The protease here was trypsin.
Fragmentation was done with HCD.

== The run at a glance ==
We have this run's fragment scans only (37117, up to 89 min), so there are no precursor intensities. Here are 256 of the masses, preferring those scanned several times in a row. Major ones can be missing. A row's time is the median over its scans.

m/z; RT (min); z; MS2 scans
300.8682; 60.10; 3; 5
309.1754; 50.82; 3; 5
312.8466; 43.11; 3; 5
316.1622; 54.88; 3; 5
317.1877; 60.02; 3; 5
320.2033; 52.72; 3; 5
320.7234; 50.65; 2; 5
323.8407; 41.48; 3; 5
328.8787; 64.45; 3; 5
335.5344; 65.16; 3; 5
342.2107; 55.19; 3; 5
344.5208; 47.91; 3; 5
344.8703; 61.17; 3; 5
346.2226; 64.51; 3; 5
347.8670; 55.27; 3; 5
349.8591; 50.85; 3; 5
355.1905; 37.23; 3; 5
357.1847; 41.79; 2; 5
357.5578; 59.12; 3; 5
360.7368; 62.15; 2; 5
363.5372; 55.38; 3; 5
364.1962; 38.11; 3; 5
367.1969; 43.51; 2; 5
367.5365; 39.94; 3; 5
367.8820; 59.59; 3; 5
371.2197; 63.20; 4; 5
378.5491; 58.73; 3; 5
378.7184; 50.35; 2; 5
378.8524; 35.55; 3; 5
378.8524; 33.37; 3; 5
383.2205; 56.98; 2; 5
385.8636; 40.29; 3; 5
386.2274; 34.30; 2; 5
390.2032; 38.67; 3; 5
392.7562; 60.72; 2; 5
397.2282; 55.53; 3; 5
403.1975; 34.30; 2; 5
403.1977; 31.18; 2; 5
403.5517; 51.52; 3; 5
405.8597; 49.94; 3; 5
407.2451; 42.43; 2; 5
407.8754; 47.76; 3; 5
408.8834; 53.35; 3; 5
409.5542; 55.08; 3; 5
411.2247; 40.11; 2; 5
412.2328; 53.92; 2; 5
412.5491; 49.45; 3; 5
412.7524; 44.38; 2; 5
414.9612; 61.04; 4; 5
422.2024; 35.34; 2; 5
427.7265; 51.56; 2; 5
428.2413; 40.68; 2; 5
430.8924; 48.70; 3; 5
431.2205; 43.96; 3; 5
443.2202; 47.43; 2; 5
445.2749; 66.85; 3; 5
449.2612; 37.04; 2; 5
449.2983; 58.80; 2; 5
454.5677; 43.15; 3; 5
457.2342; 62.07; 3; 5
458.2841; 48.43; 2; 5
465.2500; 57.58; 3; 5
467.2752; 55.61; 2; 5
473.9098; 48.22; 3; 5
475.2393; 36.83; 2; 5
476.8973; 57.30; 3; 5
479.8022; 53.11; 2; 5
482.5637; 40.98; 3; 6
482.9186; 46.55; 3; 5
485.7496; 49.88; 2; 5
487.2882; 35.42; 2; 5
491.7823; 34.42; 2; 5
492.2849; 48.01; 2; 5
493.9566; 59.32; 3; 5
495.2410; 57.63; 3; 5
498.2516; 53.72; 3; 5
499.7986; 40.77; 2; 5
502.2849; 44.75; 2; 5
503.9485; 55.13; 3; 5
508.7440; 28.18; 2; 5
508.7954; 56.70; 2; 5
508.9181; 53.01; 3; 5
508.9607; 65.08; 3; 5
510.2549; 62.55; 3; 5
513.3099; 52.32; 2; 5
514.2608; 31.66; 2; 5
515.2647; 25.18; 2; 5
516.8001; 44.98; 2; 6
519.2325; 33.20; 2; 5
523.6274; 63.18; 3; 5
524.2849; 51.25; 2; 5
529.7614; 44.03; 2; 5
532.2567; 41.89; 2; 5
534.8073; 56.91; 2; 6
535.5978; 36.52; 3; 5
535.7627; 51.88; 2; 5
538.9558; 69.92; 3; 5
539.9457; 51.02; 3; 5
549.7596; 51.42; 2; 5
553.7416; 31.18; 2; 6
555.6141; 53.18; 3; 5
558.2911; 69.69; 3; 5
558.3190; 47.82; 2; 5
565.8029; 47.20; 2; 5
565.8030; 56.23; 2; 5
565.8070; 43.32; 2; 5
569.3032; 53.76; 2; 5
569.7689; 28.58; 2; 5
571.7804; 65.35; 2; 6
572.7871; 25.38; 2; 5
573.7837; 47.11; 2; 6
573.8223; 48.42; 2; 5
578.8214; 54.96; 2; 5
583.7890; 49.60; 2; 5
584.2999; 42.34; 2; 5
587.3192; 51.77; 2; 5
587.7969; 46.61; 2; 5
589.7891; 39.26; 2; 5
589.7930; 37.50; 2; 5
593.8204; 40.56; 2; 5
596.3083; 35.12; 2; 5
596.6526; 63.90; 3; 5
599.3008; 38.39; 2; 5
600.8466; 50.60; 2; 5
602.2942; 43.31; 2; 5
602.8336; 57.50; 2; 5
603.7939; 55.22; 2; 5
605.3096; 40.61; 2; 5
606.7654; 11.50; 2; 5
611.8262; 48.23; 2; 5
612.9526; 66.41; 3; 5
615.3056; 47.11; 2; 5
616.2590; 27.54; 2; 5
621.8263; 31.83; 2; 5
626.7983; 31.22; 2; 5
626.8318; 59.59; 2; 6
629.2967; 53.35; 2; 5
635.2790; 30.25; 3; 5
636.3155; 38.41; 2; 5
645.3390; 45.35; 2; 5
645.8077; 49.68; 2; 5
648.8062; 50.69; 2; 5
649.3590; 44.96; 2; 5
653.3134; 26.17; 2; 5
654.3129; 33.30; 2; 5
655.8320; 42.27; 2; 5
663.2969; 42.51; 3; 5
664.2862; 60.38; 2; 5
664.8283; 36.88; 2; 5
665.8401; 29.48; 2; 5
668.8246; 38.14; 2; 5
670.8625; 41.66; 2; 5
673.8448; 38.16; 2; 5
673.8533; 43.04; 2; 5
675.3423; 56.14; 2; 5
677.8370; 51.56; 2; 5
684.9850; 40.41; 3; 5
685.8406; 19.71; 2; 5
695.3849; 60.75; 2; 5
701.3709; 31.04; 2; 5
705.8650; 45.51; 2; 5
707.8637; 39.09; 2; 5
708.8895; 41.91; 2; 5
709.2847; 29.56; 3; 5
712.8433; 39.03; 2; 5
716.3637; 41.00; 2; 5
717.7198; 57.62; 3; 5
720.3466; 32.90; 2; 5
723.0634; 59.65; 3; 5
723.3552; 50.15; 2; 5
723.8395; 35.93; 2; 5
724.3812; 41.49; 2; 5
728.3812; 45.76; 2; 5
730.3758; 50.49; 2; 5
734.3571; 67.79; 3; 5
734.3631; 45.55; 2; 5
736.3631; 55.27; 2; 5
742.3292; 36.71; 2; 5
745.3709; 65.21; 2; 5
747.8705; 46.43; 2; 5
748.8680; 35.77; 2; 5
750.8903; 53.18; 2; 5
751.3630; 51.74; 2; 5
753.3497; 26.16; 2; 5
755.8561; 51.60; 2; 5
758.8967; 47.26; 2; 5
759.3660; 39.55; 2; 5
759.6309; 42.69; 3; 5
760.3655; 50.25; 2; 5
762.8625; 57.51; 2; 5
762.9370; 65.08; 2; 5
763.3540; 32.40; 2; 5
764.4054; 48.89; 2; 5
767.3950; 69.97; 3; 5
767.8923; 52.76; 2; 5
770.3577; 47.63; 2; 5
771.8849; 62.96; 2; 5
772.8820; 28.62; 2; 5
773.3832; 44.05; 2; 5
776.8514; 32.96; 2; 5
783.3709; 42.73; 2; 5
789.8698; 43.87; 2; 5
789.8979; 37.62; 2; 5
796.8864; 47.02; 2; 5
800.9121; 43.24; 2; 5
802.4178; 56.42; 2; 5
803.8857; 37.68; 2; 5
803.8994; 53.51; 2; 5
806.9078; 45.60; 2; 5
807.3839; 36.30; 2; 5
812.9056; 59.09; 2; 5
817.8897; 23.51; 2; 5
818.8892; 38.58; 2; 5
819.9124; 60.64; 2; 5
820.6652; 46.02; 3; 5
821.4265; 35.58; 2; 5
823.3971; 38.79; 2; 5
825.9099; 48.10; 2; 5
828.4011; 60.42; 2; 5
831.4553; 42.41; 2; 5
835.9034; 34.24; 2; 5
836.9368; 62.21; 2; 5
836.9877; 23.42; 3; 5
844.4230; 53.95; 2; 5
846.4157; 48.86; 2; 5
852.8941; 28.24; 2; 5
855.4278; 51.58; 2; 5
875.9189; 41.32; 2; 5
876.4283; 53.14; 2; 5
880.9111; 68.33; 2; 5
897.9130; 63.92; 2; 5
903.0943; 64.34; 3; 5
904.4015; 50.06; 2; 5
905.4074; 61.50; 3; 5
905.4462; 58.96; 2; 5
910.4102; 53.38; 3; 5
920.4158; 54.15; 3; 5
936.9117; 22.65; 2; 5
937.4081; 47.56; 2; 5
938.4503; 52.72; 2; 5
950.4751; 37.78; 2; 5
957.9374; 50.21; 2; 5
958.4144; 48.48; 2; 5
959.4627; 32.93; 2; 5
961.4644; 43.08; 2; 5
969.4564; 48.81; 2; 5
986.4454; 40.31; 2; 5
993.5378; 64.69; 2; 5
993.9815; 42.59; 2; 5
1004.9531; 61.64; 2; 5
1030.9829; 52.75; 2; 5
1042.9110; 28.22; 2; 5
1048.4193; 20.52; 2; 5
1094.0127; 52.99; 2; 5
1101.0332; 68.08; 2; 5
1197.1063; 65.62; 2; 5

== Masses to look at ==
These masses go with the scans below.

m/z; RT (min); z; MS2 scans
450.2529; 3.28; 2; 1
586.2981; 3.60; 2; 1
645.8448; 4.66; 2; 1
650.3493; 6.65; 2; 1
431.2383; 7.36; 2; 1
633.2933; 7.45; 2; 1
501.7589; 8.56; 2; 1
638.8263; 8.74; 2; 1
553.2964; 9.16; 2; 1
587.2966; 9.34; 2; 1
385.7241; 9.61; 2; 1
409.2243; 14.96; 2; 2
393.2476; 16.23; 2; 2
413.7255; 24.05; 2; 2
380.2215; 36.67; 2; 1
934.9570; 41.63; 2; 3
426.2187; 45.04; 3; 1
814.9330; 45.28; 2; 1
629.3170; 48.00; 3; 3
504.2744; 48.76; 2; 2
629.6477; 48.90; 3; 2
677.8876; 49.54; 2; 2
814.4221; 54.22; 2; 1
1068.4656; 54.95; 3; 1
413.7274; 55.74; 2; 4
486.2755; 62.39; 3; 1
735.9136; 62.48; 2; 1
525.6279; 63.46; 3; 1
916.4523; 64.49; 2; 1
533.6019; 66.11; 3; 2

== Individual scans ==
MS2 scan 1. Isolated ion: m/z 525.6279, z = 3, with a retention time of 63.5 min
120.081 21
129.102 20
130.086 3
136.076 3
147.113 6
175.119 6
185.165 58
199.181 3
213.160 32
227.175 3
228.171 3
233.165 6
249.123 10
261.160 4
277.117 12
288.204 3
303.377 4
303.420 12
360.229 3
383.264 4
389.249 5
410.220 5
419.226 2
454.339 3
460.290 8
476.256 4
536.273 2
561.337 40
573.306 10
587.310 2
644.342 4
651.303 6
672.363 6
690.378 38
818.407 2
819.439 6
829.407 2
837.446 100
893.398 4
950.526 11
Identified fragments: y1 +K 147.11, y4 +EM(+15.99)L 536.27, y5 +D 651.30, y7 +NQ 893.40, b2 +VK 228.17, b4 +LL 454.34, y1-H2O 129.10, y1-NH3 130.09, y7-CH4SO 829.41, b7-H2O++ 389.25
Potential peptides:
* VKLLVQNQDEM(+15.99)LK isolated at M+1, tentative, 60%
* VKLLVQNQDEM(+15.99)IK isolated at M+1, speculative, 30%

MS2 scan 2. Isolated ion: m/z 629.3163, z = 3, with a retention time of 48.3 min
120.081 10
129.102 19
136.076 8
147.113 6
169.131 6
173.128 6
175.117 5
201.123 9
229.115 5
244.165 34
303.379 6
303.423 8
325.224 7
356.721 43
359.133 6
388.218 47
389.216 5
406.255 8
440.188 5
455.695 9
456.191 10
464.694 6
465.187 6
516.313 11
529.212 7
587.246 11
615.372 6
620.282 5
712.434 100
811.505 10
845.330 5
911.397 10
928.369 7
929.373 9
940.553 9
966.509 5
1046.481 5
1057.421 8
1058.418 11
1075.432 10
Identified fragments: y1 +K 147.11, y4 +PGS 388.22, y5 +K 516.31, y7 +PV 712.43, y7++ 356.72, y8 +V 811.51, y8++ 406.26, y9 +E 940.55, b5 587.25, b10 1075.43, y1-H2O 129.10, b9-NH3 929.37, b10-H2O 1057.42, internal TV-CO 173.13, internal TV 201.12, internal PVK 325.22
Potential peptides:
* C(+57.02)PTVESNGTEVPVKPGSK, firm, 99%

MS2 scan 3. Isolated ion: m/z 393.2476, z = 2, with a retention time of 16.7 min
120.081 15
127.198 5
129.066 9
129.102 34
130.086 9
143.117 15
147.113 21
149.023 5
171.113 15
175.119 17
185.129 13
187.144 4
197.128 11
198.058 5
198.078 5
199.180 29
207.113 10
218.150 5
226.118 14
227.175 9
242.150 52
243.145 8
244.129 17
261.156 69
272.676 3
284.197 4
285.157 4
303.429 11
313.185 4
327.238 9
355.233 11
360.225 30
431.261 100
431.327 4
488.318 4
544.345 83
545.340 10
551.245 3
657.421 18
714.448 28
Identified fragments: y1 +K 147.11, y2 +N 261.16, y3 +V 360.23, y4 +A 431.26, y5 +I 544.35, y5++ 272.68, y7 +GL 714.45, b2 +AG 129.07, b3 +L 242.15, b4 +I 355.23, y1-H2O 129.10, y1-NH3 130.09, y2-H2O 243.15, y2-NH3 244.13, a4 327.24, internal GL-CO 143.12, internal GL 171.11, internal IA 185.13, internal LI-CO 199.18, internal LI 227.18, internal GLI 284.20, internal AVN 285.16
Potential peptides:
* AGLIAVNK, firm, 99%

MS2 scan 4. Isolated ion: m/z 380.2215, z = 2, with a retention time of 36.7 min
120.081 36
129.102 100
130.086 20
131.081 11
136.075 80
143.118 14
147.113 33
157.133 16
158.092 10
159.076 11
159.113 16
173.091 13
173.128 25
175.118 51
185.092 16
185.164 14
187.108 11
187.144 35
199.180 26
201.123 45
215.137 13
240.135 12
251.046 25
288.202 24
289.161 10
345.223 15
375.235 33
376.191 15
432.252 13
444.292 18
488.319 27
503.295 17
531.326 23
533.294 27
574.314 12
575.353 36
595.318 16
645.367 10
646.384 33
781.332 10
Identified fragments: y1 +R 175.12, y2 +L 288.20, y3 +S 375.24, y4 +I 488.32, y5 +S 575.35, y6 +A 646.38, b2 +(+42.01)-AA 185.09, y1-NH3 158.09
Potential peptides:
* (+42.01)-AASISLR, speculative, 35%
* (+42.01)-AASLSIR, speculative, 30%
* (+42.01)-AASLSLR, speculative, 30%

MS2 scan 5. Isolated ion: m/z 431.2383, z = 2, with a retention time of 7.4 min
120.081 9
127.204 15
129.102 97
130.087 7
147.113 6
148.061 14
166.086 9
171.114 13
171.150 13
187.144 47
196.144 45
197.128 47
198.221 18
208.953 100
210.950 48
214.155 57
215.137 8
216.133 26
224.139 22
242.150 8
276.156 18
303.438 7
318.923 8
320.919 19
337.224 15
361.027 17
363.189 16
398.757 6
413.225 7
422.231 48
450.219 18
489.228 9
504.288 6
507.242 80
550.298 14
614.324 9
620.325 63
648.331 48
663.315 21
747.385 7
Identified fragments: y1 +E 148.06, y2 +K 276.16, y3 +S 363.19, y4 +S 450.22, y5 +G 507.24, y6 +L 620.33, b2 +QI 242.15, y5-H2O 489.23, b2-H2O 224.14, b3-H2O 337.22, a2 214.16, p-H2O++ 422.23
Potential peptides:
* QILGSSKE, good, 90%

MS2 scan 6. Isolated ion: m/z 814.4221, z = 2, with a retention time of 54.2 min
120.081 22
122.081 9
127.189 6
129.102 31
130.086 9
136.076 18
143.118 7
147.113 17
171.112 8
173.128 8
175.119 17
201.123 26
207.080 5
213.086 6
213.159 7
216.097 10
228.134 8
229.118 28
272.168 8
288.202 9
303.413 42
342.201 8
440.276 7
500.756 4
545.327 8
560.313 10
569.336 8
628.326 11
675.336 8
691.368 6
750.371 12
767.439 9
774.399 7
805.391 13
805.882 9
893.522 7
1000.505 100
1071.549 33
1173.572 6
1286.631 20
Identified fragments: y1 +R 175.12, y5 560.31, y6 +D 675.34, y9 +PEV 1000.51, y9++ 500.76, y10 +A 1071.55, y12 +SQ 1286.63, b2 +DL 229.12, b3 +L 342.20, b6 +SQA 628.33, a2 201.12, internal VA-CO 143.12, internal VA 171.11, internal SQ 216.10
Potential peptides:
* DLLSQAPEVDTVANR, firm, 99%

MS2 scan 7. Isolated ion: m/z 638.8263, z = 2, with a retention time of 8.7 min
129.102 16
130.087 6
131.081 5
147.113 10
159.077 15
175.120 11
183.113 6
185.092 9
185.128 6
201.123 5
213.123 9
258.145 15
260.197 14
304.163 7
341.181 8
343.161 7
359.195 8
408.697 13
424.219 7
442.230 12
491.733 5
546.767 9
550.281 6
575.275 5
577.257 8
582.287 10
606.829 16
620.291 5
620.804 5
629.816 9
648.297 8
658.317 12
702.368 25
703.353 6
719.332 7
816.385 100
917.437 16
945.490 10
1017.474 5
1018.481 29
Identified fragments: y1 +K 147.11, y2 +L 260.20, y6 702.37, y8 +KD 945.49, y9++ +M(+15.99) 546.77, y10++ +A 582.29, b2 +IA 185.13, y1-H2O 129.10, y1-NH3 130.09, p-CH4SO++ 606.83, p-H2O++ 629.82, internal KDP 341.18
Potential peptides:
* IAM(+15.99)KDPETDLK, firm, 99%

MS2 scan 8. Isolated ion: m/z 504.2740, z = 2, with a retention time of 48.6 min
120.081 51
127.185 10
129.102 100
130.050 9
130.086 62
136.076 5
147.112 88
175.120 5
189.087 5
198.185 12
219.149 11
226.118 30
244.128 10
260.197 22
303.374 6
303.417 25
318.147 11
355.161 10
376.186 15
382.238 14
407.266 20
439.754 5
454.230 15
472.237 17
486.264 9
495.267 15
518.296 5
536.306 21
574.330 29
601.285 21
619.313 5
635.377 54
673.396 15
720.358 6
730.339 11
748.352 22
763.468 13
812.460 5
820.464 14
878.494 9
Identified fragments: y1 +K 147.11, y2 +I 260.20, y3 +F 407.27, y5 +EV 635.38, y7 +KD 878.49, y7++ 439.75, b5 601.29, b6 +F 748.35, y1-H2O 129.10, y1-NH3 130.09, b3-H2O 355.16, b6-H2O 730.34, a6 720.36, p-H2O++ 495.27, internal KD 244.13, internal EVF 376.19, internal KDEV 472.24, Imm-F 120.08
Potential peptides:
* EKDEVFIK, tentative, 60%
* EKDVEFIK, speculative, 25%
* EDKEVFIK, speculative, 10%

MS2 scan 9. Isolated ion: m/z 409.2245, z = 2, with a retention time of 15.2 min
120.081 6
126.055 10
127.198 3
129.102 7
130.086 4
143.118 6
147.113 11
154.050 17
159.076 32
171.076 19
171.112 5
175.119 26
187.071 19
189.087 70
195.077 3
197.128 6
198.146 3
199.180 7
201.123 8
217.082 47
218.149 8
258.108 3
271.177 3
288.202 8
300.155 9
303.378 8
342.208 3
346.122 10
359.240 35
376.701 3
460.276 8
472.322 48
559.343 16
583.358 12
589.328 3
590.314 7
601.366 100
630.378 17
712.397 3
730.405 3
Identified fragments: y1 +R 175.12, y2 +L 288.20, y3 +A 359.24, y4 +I 472.32, y5 +E 601.37, y6 +E 730.41, b2 +SE 217.08, b3 +E 346.12, y2-NH3 271.18, y5-H2O 583.36, y6-H2O 712.40, a2 189.09
Potential peptides:
* SEEIALR, good, 95%

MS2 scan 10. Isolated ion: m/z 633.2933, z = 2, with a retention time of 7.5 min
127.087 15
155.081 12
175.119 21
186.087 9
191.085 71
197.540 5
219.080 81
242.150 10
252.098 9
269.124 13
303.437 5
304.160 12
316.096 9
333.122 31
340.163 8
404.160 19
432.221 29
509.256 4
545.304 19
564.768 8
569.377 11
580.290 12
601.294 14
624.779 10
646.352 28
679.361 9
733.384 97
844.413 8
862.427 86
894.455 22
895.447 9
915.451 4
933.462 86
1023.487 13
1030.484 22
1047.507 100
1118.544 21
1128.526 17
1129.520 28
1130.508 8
Identified fragments: y1 +R 175.12, y2 +E 304.16, y3 +Q 432.22, y4 +I 545.30, y5 +T 646.35, y6 +S 733.38, y7 +E 862.43, y8 +A 933.46, y9 +N 1047.51, y10 +A 1118.54, b2 +M(+15.99)A 219.08, b3 +N 333.12, b4 +A 404.16, y7-H2O 844.41, y8-H2O 915.45, y9-NH3 1030.48, b2-CH4SO 155.08, b3-CH4SO 269.12, b3-NH3 316.10, b4-CH4SO 340.16, a2 191.09, p-CH4SO++ 601.29, p-NH3++ 624.78, internal AN 186.09, internal IQ 242.15
Potential peptides:
* M(+15.99)ANAESTIQER, firm, 99%

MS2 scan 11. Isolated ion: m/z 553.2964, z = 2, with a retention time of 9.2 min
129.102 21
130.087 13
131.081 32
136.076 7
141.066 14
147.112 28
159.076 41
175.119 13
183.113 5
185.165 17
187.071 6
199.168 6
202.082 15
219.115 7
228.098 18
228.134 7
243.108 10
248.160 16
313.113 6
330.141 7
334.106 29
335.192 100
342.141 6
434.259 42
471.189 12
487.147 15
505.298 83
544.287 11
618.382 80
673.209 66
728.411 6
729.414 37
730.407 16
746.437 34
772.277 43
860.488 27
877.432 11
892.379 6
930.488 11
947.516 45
Identified fragments: y1 +K 147.11, y2 +T 248.16, y3 +S 335.19, y4 +V 434.26, y5 +A 505.30, y6 +L 618.38, y7 +Q 746.44, y8 +N 860.49, y9 +S 947.52, b2 +GT 159.08, y1-H2O 129.10, y1-NH3 130.09, y7-NH3 729.41, y9-NH3 930.49, b2-H2O 141.07, b3-H2O 228.10, b4-H2O 342.14, a2 131.08, p-H2O++ 544.29, internal SN 202.08, internal NQ 243.11, internal SNQ 330.14
Potential peptides:
* GTSNQLAVSTK, firm, 99%

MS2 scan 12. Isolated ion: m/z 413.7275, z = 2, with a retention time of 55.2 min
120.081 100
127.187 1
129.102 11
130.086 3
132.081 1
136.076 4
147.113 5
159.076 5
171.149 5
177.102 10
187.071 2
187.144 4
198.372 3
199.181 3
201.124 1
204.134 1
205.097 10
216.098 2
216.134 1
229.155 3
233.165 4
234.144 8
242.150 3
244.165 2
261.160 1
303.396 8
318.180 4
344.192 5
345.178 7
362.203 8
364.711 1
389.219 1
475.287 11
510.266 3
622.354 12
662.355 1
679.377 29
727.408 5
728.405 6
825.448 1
Identified fragments: y1 +K 147.11, y2 +S 234.14, y3 +Q 362.20, y4 +I 475.29, y5 +F 622.35, y6 +G 679.38, b2 +FG 205.10, y1-H2O 129.10, y1-NH3 130.09, y2-H2O 216.13, y3-H2O 344.19, y3-NH3 345.18, y6-NH3 662.36, a2 177.10, internal QS 216.10, internal FI-CO 233.17, internal IQ 242.15, internal FI 261.16, internal GFI 318.18, internal FIQ 389.22, Imm-F 120.08
Potential peptides:
* FGFIQSK, firm, 99%

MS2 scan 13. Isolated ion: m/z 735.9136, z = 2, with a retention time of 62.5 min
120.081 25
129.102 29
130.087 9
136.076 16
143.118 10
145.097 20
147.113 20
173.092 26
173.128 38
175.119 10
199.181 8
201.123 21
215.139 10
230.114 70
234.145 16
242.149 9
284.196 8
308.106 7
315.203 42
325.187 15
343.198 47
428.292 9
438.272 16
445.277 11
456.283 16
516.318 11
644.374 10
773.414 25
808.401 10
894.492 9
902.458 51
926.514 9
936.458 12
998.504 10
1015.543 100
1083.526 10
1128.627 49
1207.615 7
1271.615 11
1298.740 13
Identified fragments: y1 +K 147.11, y4 +NAL 445.28, y5 +A 516.32, y6 +Q 644.37, y7 +E 773.41, y8 +E 902.46, y9 +L 1015.54, y10 +I 1128.63, y12 +GL 1298.74, b2 +TA 173.09, b3 +G 230.11, b4 +L 343.20, b5 +I 456.28, y1-H2O 129.10, y1-NH3 130.09, b4-H2O 325.19, b5-H2O 438.27, a2 145.10, a4 315.20, internal AGL 242.15, internal GLI 284.20
Potential peptides:
* TAGLILEEQANALK, firm, 99%

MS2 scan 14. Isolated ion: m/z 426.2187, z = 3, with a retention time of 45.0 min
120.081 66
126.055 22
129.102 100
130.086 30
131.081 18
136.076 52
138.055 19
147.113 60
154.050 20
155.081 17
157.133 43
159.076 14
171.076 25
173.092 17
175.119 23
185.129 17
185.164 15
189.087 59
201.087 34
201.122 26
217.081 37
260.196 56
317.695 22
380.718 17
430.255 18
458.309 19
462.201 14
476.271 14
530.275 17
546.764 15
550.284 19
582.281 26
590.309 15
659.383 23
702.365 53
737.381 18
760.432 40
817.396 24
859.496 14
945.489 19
The same neutral mass as scan 7, in a different charge state, but 36 min later. The peaks in common include that scan's b2, y1, y2, y6, y8, y9++ and y10++.
Identified fragments: y1 +K 147.11, y2 +L 260.20, y4 +TD 476.27, y6 +PE 702.37, y7 +D 817.40, y8 +K 945.49, y9++ +M(+15.99) 546.76, y10++ +A 582.28, b2 +IA 185.13, y1-H2O 129.10, y1-NH3 130.09, y10-CH4SO++ 550.28, b7-CH4SO 737.38, a2 157.13, internal AM(+15.99)KD 462.20
Potential peptides:
* IAM(+15.99)KDPETDLK, firm, 99%

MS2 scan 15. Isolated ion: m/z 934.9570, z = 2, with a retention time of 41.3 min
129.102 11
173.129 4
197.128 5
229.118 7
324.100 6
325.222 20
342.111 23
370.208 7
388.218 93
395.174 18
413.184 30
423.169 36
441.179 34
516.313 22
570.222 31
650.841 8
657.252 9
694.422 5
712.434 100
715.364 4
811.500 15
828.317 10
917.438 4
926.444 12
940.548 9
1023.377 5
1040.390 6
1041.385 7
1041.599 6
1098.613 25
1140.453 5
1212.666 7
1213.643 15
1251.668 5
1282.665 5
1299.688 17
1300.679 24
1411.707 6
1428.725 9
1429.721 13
Compared with scan 2, this peptide measures about 17.03 Da lighter. The peaks in common include scan 2's y4, y5, y7, y8 and y9. Shifted by that mass: that scan's b5 to 570.22.
Identified fragments: y4 388.22, y5 +K 516.31, y7 +PV 712.43, y8 +V 811.50, y9 +E 940.55, y10 +T 1041.60, y11 +G 1098.61, y12 +N 1212.67, y13 +S 1299.69, y14 +E 1428.73, b3 +C(+39.99)PT 342.11, b4 +V 441.18, b5 +E 570.22, b6 +S 657.25, b8 +NG 828.32, y1-H2O 129.10, y4-H2O 370.21, y7-H2O 694.42, y13-NH3 1282.67, y14-NH3 1411.71, b3-H2O 324.10, b4-H2O 423.17, b10-H2O 1040.39, b10-NH3 1041.39, b11-NH3 1140.45, a4 413.18, p-NH3++ 926.44, internal VP 197.13, internal VE 229.12, internal PVK 325.22, y14 13C 1429.72
Potential peptides:
* C(+39.99)PTVESNGTEVPVKPGSK, fair, 70%

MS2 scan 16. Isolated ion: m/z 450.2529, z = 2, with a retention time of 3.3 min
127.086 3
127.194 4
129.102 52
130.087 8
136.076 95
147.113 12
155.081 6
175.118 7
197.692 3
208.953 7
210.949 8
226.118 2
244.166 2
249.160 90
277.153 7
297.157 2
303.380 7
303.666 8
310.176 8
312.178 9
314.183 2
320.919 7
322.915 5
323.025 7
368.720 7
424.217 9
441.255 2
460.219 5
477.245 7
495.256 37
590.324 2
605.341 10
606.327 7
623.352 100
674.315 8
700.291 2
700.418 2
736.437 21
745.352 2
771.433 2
Identified fragments: y1 +K 147.11, y2 +Y 310.18, y3 +N 424.22, y4 +A 495.26, y5 +K 623.35, y5++ 312.18, y6 +I 736.44, y6++ 368.72, b2 +YI 277.15, b5 +KAN 590.32, y1-H2O 129.10, y1-NH3 130.09, y4-H2O 477.25, y5-NH3 606.33, y5-NH3++ 303.67, a2 249.16, p-H2O++ 441.26, internal KAN 314.18, Imm-Y 136.08
Potential peptides:
* YIKANYK, firm, 99%

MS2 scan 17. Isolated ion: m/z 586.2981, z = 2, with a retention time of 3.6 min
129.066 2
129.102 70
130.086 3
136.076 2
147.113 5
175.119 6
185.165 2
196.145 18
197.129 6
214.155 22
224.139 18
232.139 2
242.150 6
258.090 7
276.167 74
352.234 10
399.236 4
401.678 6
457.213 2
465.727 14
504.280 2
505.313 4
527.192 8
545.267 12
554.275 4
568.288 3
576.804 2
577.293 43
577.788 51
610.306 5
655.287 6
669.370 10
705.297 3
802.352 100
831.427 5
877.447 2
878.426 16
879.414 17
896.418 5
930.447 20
Identified fragments: y1 +R 175.12, y2 +T 276.17, y5 +PGD 545.27, y6 +C(+57.02) 705.30, y7 +P 802.35, y7++ 401.68, y8 +K 930.45, y8++ 465.73, b2 +QI 242.15, y8-NH3++ 457.21, b2-H2O 224.14, b3-H2O 352.23, b5-NH3 610.31, b8-H2O 878.43, a2 214.16, p-H2O++ 577.29, p-NH3++ 577.79, internal PC(+57.02) 258.09, internal PC(+57.02)PGD 527.19
Potential peptides:
* QIKPC(+57.02)PGDTR, firm, 99%

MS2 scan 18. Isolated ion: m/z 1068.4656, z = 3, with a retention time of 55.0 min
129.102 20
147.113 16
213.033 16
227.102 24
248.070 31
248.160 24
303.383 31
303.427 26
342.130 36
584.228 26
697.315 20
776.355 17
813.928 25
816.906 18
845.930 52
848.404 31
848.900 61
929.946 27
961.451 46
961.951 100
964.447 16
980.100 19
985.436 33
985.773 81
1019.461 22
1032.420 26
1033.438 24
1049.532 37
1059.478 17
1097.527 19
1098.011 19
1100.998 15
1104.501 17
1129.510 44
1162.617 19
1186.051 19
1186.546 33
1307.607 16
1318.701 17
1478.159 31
Identified fragments: none made
Potential peptides: unidentified

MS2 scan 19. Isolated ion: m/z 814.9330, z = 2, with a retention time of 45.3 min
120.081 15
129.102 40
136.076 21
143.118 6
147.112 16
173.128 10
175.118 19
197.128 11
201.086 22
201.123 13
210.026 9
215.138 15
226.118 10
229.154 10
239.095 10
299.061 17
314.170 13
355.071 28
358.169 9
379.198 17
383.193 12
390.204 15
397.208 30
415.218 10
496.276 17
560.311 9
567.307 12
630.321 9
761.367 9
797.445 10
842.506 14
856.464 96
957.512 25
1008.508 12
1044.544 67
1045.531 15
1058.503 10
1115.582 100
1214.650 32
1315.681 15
Identified fragments: y1 +R 175.12, y3 +SQ 390.20, y5 +GL 560.31, y8 +PQA 856.46, y9 +T 957.51, y10 +S 1044.54, y11 +A 1115.58, y12 +V 1214.65, y13 +T 1315.68, b2 +EA 201.09, b3 +L 314.17, b4 +T 415.22, b4-H2O 397.21, b5-H2O 496.28, b6-H2O 567.31, internal TV-CO 173.13, internal LT-H2O 197.13, internal TV 201.12, internal LT 215.14, internal PQ 226.12
Potential peptides:
* EALTVASTPQAGLSQR, firm, 99%

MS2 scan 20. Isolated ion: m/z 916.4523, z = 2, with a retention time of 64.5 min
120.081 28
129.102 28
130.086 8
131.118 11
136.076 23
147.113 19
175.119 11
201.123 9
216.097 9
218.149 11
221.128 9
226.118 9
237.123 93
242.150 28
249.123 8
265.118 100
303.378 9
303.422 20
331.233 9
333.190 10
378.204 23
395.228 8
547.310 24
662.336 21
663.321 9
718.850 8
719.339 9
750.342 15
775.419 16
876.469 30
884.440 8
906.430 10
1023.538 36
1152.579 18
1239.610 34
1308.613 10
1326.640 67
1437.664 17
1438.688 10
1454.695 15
Identified fragments: y1 +K 147.11, y2 +A 218.15, y3 +L 331.23, y5 +SE 547.31, y6 +D 662.34, y7 +L 775.42, y8 +T 876.47, y9 +F 1023.54, y10 +E 1152.58, y11 +S 1239.61, y12 +S 1326.64, y13 +Q 1454.70, b2 +TY 265.12, b3 +L 378.20, y1-H2O 129.10, y1-NH3 130.09, y2-NH3 201.12, y13-NH3 1437.66, y13-H2O++ 718.85, y13-NH3++ 719.34, a2 237.12, internal QS 216.10, internal FT-CO 221.13, internal LQ 242.15, internal FT 249.12, Imm-F 120.08, Imm-Y 136.08
Potential peptides:
* TYLQSSEFTLDSELAK, firm, 99%

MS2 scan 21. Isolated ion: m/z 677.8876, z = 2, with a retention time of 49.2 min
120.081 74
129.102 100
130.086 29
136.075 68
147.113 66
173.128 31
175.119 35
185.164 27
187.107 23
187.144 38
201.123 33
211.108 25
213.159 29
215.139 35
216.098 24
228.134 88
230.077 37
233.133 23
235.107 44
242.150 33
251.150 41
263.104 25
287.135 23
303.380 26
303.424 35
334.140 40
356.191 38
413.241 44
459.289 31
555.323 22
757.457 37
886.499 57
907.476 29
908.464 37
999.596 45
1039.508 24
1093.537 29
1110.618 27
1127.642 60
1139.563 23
Identified fragments: y1 +K 147.11, y4 +AQL 459.29, y7 +AQV 757.46, y8 +E 886.50, y10 +QL 1127.64, b2 +VQ 228.13, b3 +Q 356.19, y1-H2O 129.10, y1-NH3 130.09, y10-NH3 1110.62, y10-H2O++ 555.32, b2-NH3 211.11
Potential peptides:
* VQQLEAQVAQLK, firm, 99%

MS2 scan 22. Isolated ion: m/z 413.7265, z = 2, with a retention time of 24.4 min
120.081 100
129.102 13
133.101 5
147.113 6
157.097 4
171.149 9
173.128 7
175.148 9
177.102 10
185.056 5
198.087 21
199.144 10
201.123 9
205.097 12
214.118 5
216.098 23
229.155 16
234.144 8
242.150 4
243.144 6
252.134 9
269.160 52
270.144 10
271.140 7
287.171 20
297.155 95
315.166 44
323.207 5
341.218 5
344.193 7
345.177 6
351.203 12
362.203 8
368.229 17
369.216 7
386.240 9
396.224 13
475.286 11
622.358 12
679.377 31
Same precursor as scan 12, but 31 min earlier. The peaks in common include scan 12's b2, y1, y2, y3, y4, y5 and y6.
Identified fragments: y1 +K 147.11, y2 +S 234.14, y3 +Q 362.20, y4 +I 475.29, y5 +F 622.36, y6 +G 679.38, b2 +FG 205.10, y1-H2O 129.10, y3-H2O 344.19, y3-NH3 345.18, a2 177.10, Imm-F 120.08
Potential peptides:
* FGFIQSK, firm, 99%

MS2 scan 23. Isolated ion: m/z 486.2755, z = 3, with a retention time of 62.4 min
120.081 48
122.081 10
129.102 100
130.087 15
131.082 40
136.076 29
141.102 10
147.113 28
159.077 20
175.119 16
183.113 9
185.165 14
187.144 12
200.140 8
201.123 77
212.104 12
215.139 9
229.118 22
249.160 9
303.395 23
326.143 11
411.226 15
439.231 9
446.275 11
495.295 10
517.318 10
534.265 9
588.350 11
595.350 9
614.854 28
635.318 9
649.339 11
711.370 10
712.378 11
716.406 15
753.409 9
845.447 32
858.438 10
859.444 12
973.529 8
Identified fragments: y1 +R 175.12, y4 +GLT 446.28, y5 +A 517.32, y6 +A 588.35, y7 +Q 716.41, y8 +E 845.45, y12++ 614.85, b2 +DL 229.12, b6-NH3 595.35, a2 201.12
Potential peptides:
* DLAALKEQAAGLTR, firm, 99%

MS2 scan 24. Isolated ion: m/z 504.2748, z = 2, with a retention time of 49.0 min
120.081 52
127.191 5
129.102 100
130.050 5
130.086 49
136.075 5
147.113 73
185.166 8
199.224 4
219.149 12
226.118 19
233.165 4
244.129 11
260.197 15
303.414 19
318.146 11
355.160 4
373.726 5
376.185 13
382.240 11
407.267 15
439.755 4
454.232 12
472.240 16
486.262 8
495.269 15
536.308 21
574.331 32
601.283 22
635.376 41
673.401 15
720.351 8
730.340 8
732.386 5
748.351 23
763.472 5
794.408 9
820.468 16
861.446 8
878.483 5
Identified fragments: y1 +K 147.11, y2 +I 260.20, y3 +F 407.27, y5 +EV 635.38, y7++ +KD 439.76, b5 601.28, b6 +F 748.35, y1-H2O 129.10, y1-NH3 130.09, y6-H2O 732.39, b3-H2O 355.16, b6-H2O 730.34, a6 720.35, p-H2O++ 495.27, internal KD 244.13, internal EVF 376.19, internal KDEV 472.24, Imm-F 120.08
Potential peptides:
* EKDEVFIK, good, 85%
* EKDVEFIK, speculative, 10%

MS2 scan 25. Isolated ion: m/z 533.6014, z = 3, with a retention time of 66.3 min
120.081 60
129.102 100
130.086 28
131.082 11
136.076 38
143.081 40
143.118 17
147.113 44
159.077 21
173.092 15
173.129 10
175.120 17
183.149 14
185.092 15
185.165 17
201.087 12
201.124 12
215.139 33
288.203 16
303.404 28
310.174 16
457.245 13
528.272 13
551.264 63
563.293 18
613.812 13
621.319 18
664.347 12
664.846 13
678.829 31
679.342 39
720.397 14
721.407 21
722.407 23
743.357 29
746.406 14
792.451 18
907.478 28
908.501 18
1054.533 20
Identified fragments: y1 +K 147.11, y4 +PC(+57.02)F 551.26, y6 +IK 792.45, y7 +D 907.48, y8 +F 1054.53, y9++ +A 563.29, y10++ +T 613.81, y11++ +T 664.35, b2 +AA 143.08, y1-H2O 129.10, y1-NH3 130.09, Imm-F 120.08, y11++ 13C 664.85
Potential peptides:
* AAETTAFDIKPC(+57.02)FK, firm, 99%

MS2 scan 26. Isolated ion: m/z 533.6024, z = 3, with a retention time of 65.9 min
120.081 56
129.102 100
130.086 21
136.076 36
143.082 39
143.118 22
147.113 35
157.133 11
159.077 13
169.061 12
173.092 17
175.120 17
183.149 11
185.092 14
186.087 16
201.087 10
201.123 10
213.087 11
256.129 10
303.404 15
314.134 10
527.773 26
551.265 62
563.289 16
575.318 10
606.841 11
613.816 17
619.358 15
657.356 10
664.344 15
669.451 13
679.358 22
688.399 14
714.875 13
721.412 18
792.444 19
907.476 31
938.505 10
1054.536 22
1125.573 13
The same precursor as scan 25 and at about the same time. Shared peaks include that scan's y1, y4, y6, y7, y8, y9++, y10++ and y11++.
Identified fragments: y1 +K 147.11, y4 +PC(+57.02)F 551.27, y5 +K 679.36, y6 +I 792.44, y7 +D 907.48, y8 +F 1054.54, y8++ 527.77, y9 +A 1125.57, y9++ 563.29, y10++ +T 613.82, y11++ +T 664.34, b2 +AA 143.08, y1-H2O 129.10, y1-NH3 130.09, internal TA 173.09, internal AE 201.09, Imm-F 120.08
Potential peptides:
* AAETTAFDIKPC(+57.02)FK, firm, 99%

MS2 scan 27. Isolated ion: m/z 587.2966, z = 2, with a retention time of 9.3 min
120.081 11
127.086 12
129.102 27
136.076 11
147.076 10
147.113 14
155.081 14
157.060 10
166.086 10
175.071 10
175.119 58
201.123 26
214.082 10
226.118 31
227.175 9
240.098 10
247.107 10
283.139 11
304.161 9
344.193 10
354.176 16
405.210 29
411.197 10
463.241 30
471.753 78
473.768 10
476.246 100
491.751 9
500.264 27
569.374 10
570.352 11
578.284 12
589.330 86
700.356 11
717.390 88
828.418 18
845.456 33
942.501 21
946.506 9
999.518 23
Identified fragments: y1 +R 175.12, y2 +E 304.16, y3 +T 405.21, y4 +A 476.25, y5 +I 589.33, y6 +Q 717.39, y8 +PQ 942.50, y8++ 471.75, y9 +G 999.52, y9++ 500.26, b2 +SS 175.07, y6-NH3 700.36, y7-NH3 828.42, y8-NH3++ 463.24, y9-NH3++ 491.75, b2-H2O 157.06, b3-H2O 214.08, a2 147.08, internal GP-CO 127.09, internal GP 155.08, internal PQ 226.12, internal GPQ 283.14, internal PQQ 354.18, internal GPQQ 411.20
Potential peptides:
* SSGPQQIATER, firm, 99%

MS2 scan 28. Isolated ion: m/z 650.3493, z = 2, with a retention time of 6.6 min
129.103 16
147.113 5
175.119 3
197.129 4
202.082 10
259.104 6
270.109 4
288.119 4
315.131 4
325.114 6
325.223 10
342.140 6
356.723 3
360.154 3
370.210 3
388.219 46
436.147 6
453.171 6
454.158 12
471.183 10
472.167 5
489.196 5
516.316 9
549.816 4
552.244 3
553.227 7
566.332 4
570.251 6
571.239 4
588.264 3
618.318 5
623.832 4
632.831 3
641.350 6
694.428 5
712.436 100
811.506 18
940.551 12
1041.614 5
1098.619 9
Against scan 2, the neutral mass is about 586.24 Da lighter. Shared peaks include scan 2's y1, y4, y5, y7, y7++, y8 and y9. Moved by the same mass: that scan's b10 to 489.20 (b5 here).
Identified fragments: y1 +K 147.11, y4 +PGS 388.22, y5 +K 516.32, y7 +PV 712.44, y7++ 356.72, y8 +V 811.51, y9 +E 940.55, y10 +T 1041.61, y11 +G 1098.62, y11++ 549.82, b2 +SN 202.08, b3 +G 259.10, b4 +T 360.15, b5 +E 489.20, b6 +V 588.26, y1-H2O 129.10, y4-H2O 370.21, y7-H2O 694.43, b4-H2O 342.14, b5-H2O 471.18, b5-NH3 472.17, b6-H2O 570.25, b6-NH3 571.24, p-H2O++ 641.35, internal VP 197.13, internal GTE-H2O 270.11, internal GTE 288.12, internal PVK 325.22, internal PVKPGS 566.33
Potential peptides:
* SNGTEVPVKPGSK, firm, 99%

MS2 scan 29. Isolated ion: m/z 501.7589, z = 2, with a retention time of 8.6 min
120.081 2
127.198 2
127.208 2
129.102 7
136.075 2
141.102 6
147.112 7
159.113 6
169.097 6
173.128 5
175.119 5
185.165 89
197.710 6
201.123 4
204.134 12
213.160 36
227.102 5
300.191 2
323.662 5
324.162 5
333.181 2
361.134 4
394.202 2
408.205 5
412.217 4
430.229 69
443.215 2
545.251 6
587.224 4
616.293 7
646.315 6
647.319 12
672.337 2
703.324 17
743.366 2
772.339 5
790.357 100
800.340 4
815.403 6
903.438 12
Identified fragments: y1 +K 147.11, y2 +G 204.13, y4 +PE 430.23, y5 +D 545.25, y6 +A 616.29, y7 +S 703.32, y8 +S 790.36, y9 +L 903.44, b2 +VL 213.16, b3 +S 300.19, y1-H2O 129.10, y4-H2O 412.22, y8-H2O 772.34, y9-H2O++ 443.22, a2 185.17, internal LS-CO 173.13, internal LS 201.12, internal PE 227.10, internal SSAD 361.13
Potential peptides:
* VLSSADPEGK, firm, 99%

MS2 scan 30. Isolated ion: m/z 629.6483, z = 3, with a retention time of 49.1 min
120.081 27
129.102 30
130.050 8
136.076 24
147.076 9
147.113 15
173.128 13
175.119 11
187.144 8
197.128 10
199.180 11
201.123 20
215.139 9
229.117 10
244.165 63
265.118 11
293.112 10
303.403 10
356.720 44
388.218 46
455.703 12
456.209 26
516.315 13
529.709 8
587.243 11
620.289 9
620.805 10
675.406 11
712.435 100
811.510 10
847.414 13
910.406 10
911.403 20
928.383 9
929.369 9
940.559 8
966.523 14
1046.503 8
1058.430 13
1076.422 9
Identified fragments: y1 +K 147.11, y4 +PGS 388.22, y5 +K 516.32, y7 +PV 712.44, y7++ 356.72, y8 +V 811.51, b5 587.24, y1-H2O 129.10, b9-H2O 928.38, b9-NH3 929.37
Potential peptides:
* C(+57.02)PTVESNGTEVPVKPGSK isolated at M+1, tentative, 45%
* C(+57.02)PTVESN(+0.98)GTEVPVKPGSK, tentative, 40%

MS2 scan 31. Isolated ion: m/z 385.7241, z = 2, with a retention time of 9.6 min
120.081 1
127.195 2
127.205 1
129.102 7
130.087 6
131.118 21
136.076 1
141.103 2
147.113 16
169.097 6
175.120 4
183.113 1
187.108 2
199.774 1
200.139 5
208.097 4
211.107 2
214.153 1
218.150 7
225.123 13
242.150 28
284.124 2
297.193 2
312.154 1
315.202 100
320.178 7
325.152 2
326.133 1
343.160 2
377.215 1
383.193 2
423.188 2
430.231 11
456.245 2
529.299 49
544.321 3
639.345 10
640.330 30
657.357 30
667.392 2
Identified fragments: y1 +K 147.11, y2 +A 218.15, y3 +P 315.20, y4 +D 430.23, y5 +V 529.30, y6 +Q 657.36, b2 +IQ 242.15, b4 +VD 456.25, y1-H2O 129.10, y1-NH3 130.09, y2-H2O 200.14, y3-H2O 297.19, y6-H2O 639.35, y6-NH3 640.33, y6-H2O++ 320.18, b2-NH3 225.12, a2 214.15, p-NH3++ 377.22, internal PA-CO 141.10, internal PA 169.10, internal DPA 284.12, internal VDP 312.15, internal QVD 343.16, internal VDPA 383.19
Potential peptides:
* IQVDPAK, firm, 99%

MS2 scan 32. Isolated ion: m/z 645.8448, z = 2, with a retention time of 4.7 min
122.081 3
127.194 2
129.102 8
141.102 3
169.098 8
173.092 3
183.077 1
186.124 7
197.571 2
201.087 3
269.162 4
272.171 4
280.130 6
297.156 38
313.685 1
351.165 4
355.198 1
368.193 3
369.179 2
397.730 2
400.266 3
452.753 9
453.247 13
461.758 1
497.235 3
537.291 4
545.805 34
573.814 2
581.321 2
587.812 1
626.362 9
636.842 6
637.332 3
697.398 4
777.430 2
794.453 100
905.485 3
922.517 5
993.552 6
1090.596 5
Identified fragments: y2 +PR 272.17, y3 +K 400.27, y5 +PE 626.36, y6 +A 697.40, y7 +P 794.45, y7++ 397.73, y8 +Q 922.52, y8++ 461.76, y9 +A 993.55, y10 +P 1090.60, y10++ 545.81, y11++ +A 581.32, b2 +EA 201.09, b4 +PA 369.18, b5 +Q 497.24, y7-NH3 777.43, y8-NH3 905.49, y8-H2O++ 452.75, y8-NH3++ 453.25, y10-NH3++ 537.29, b2-H2O 183.08, b3-H2O 280.13, b4-H2O 351.17, a2 173.09, p-H2O++ 636.84, p-NH3++ 637.33, internal AP-CO 141.10, internal AP 169.10, internal PAQ 297.16, internal PEK 355.20, internal APAQ 368.19
Potential peptides:
* EAPAQPAPEKPR, firm, 99%

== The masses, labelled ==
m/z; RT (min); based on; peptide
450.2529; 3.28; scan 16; YIKANYK
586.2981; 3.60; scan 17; QIKPC(+57.02)PGDTR
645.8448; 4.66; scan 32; EAPAQPAPEKPR
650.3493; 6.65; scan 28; SNGTEVPVKPGSK
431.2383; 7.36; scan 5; QILGSSKE
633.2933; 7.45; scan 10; M(+15.99)ANAESTIQER
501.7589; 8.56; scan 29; VLSSADPEGK
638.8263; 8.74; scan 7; IAM(+15.99)KDPETDLK
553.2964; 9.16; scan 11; GTSNQLAVSTK
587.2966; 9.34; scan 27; SSGPQQIATER
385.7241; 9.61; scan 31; IQVDPAK
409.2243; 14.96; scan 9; SEEIALR
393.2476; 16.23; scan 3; AGLIAVNK
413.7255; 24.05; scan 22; FGFIQSK
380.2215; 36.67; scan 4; (+42.01)-AASISLR (I or L uncertain)
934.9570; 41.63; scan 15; C(+39.99)PTVESNGTEVPVKPGSK (uncertain)
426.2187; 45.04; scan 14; IAM(+15.99)KDPETDLK
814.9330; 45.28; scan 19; EALTVASTPQAGLSQR
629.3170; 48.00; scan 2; C(+57.02)PTVESNGTEVPVKPGSK
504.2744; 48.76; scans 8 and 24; EKDEVFIK
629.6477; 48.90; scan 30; C(+57.02)PTVESNGTEVPVKPGSK isolated at M+1 (uncertain)
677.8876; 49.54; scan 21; VQQLEAQVAQLK
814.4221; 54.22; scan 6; DLLSQAPEVDTVANR
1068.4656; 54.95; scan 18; no label
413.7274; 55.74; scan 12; FGFIQSK
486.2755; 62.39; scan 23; DLAALKEQAAGLTR
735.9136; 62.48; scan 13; TAGLILEEQANALK
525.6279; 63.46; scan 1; VKLLVQNQDEM(+15.99)LK isolated at M+1 (I or L uncertain)
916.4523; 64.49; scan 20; TYLQSSEFTLDSELAK
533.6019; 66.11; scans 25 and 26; AAETTAFDIKPC(+57.02)FK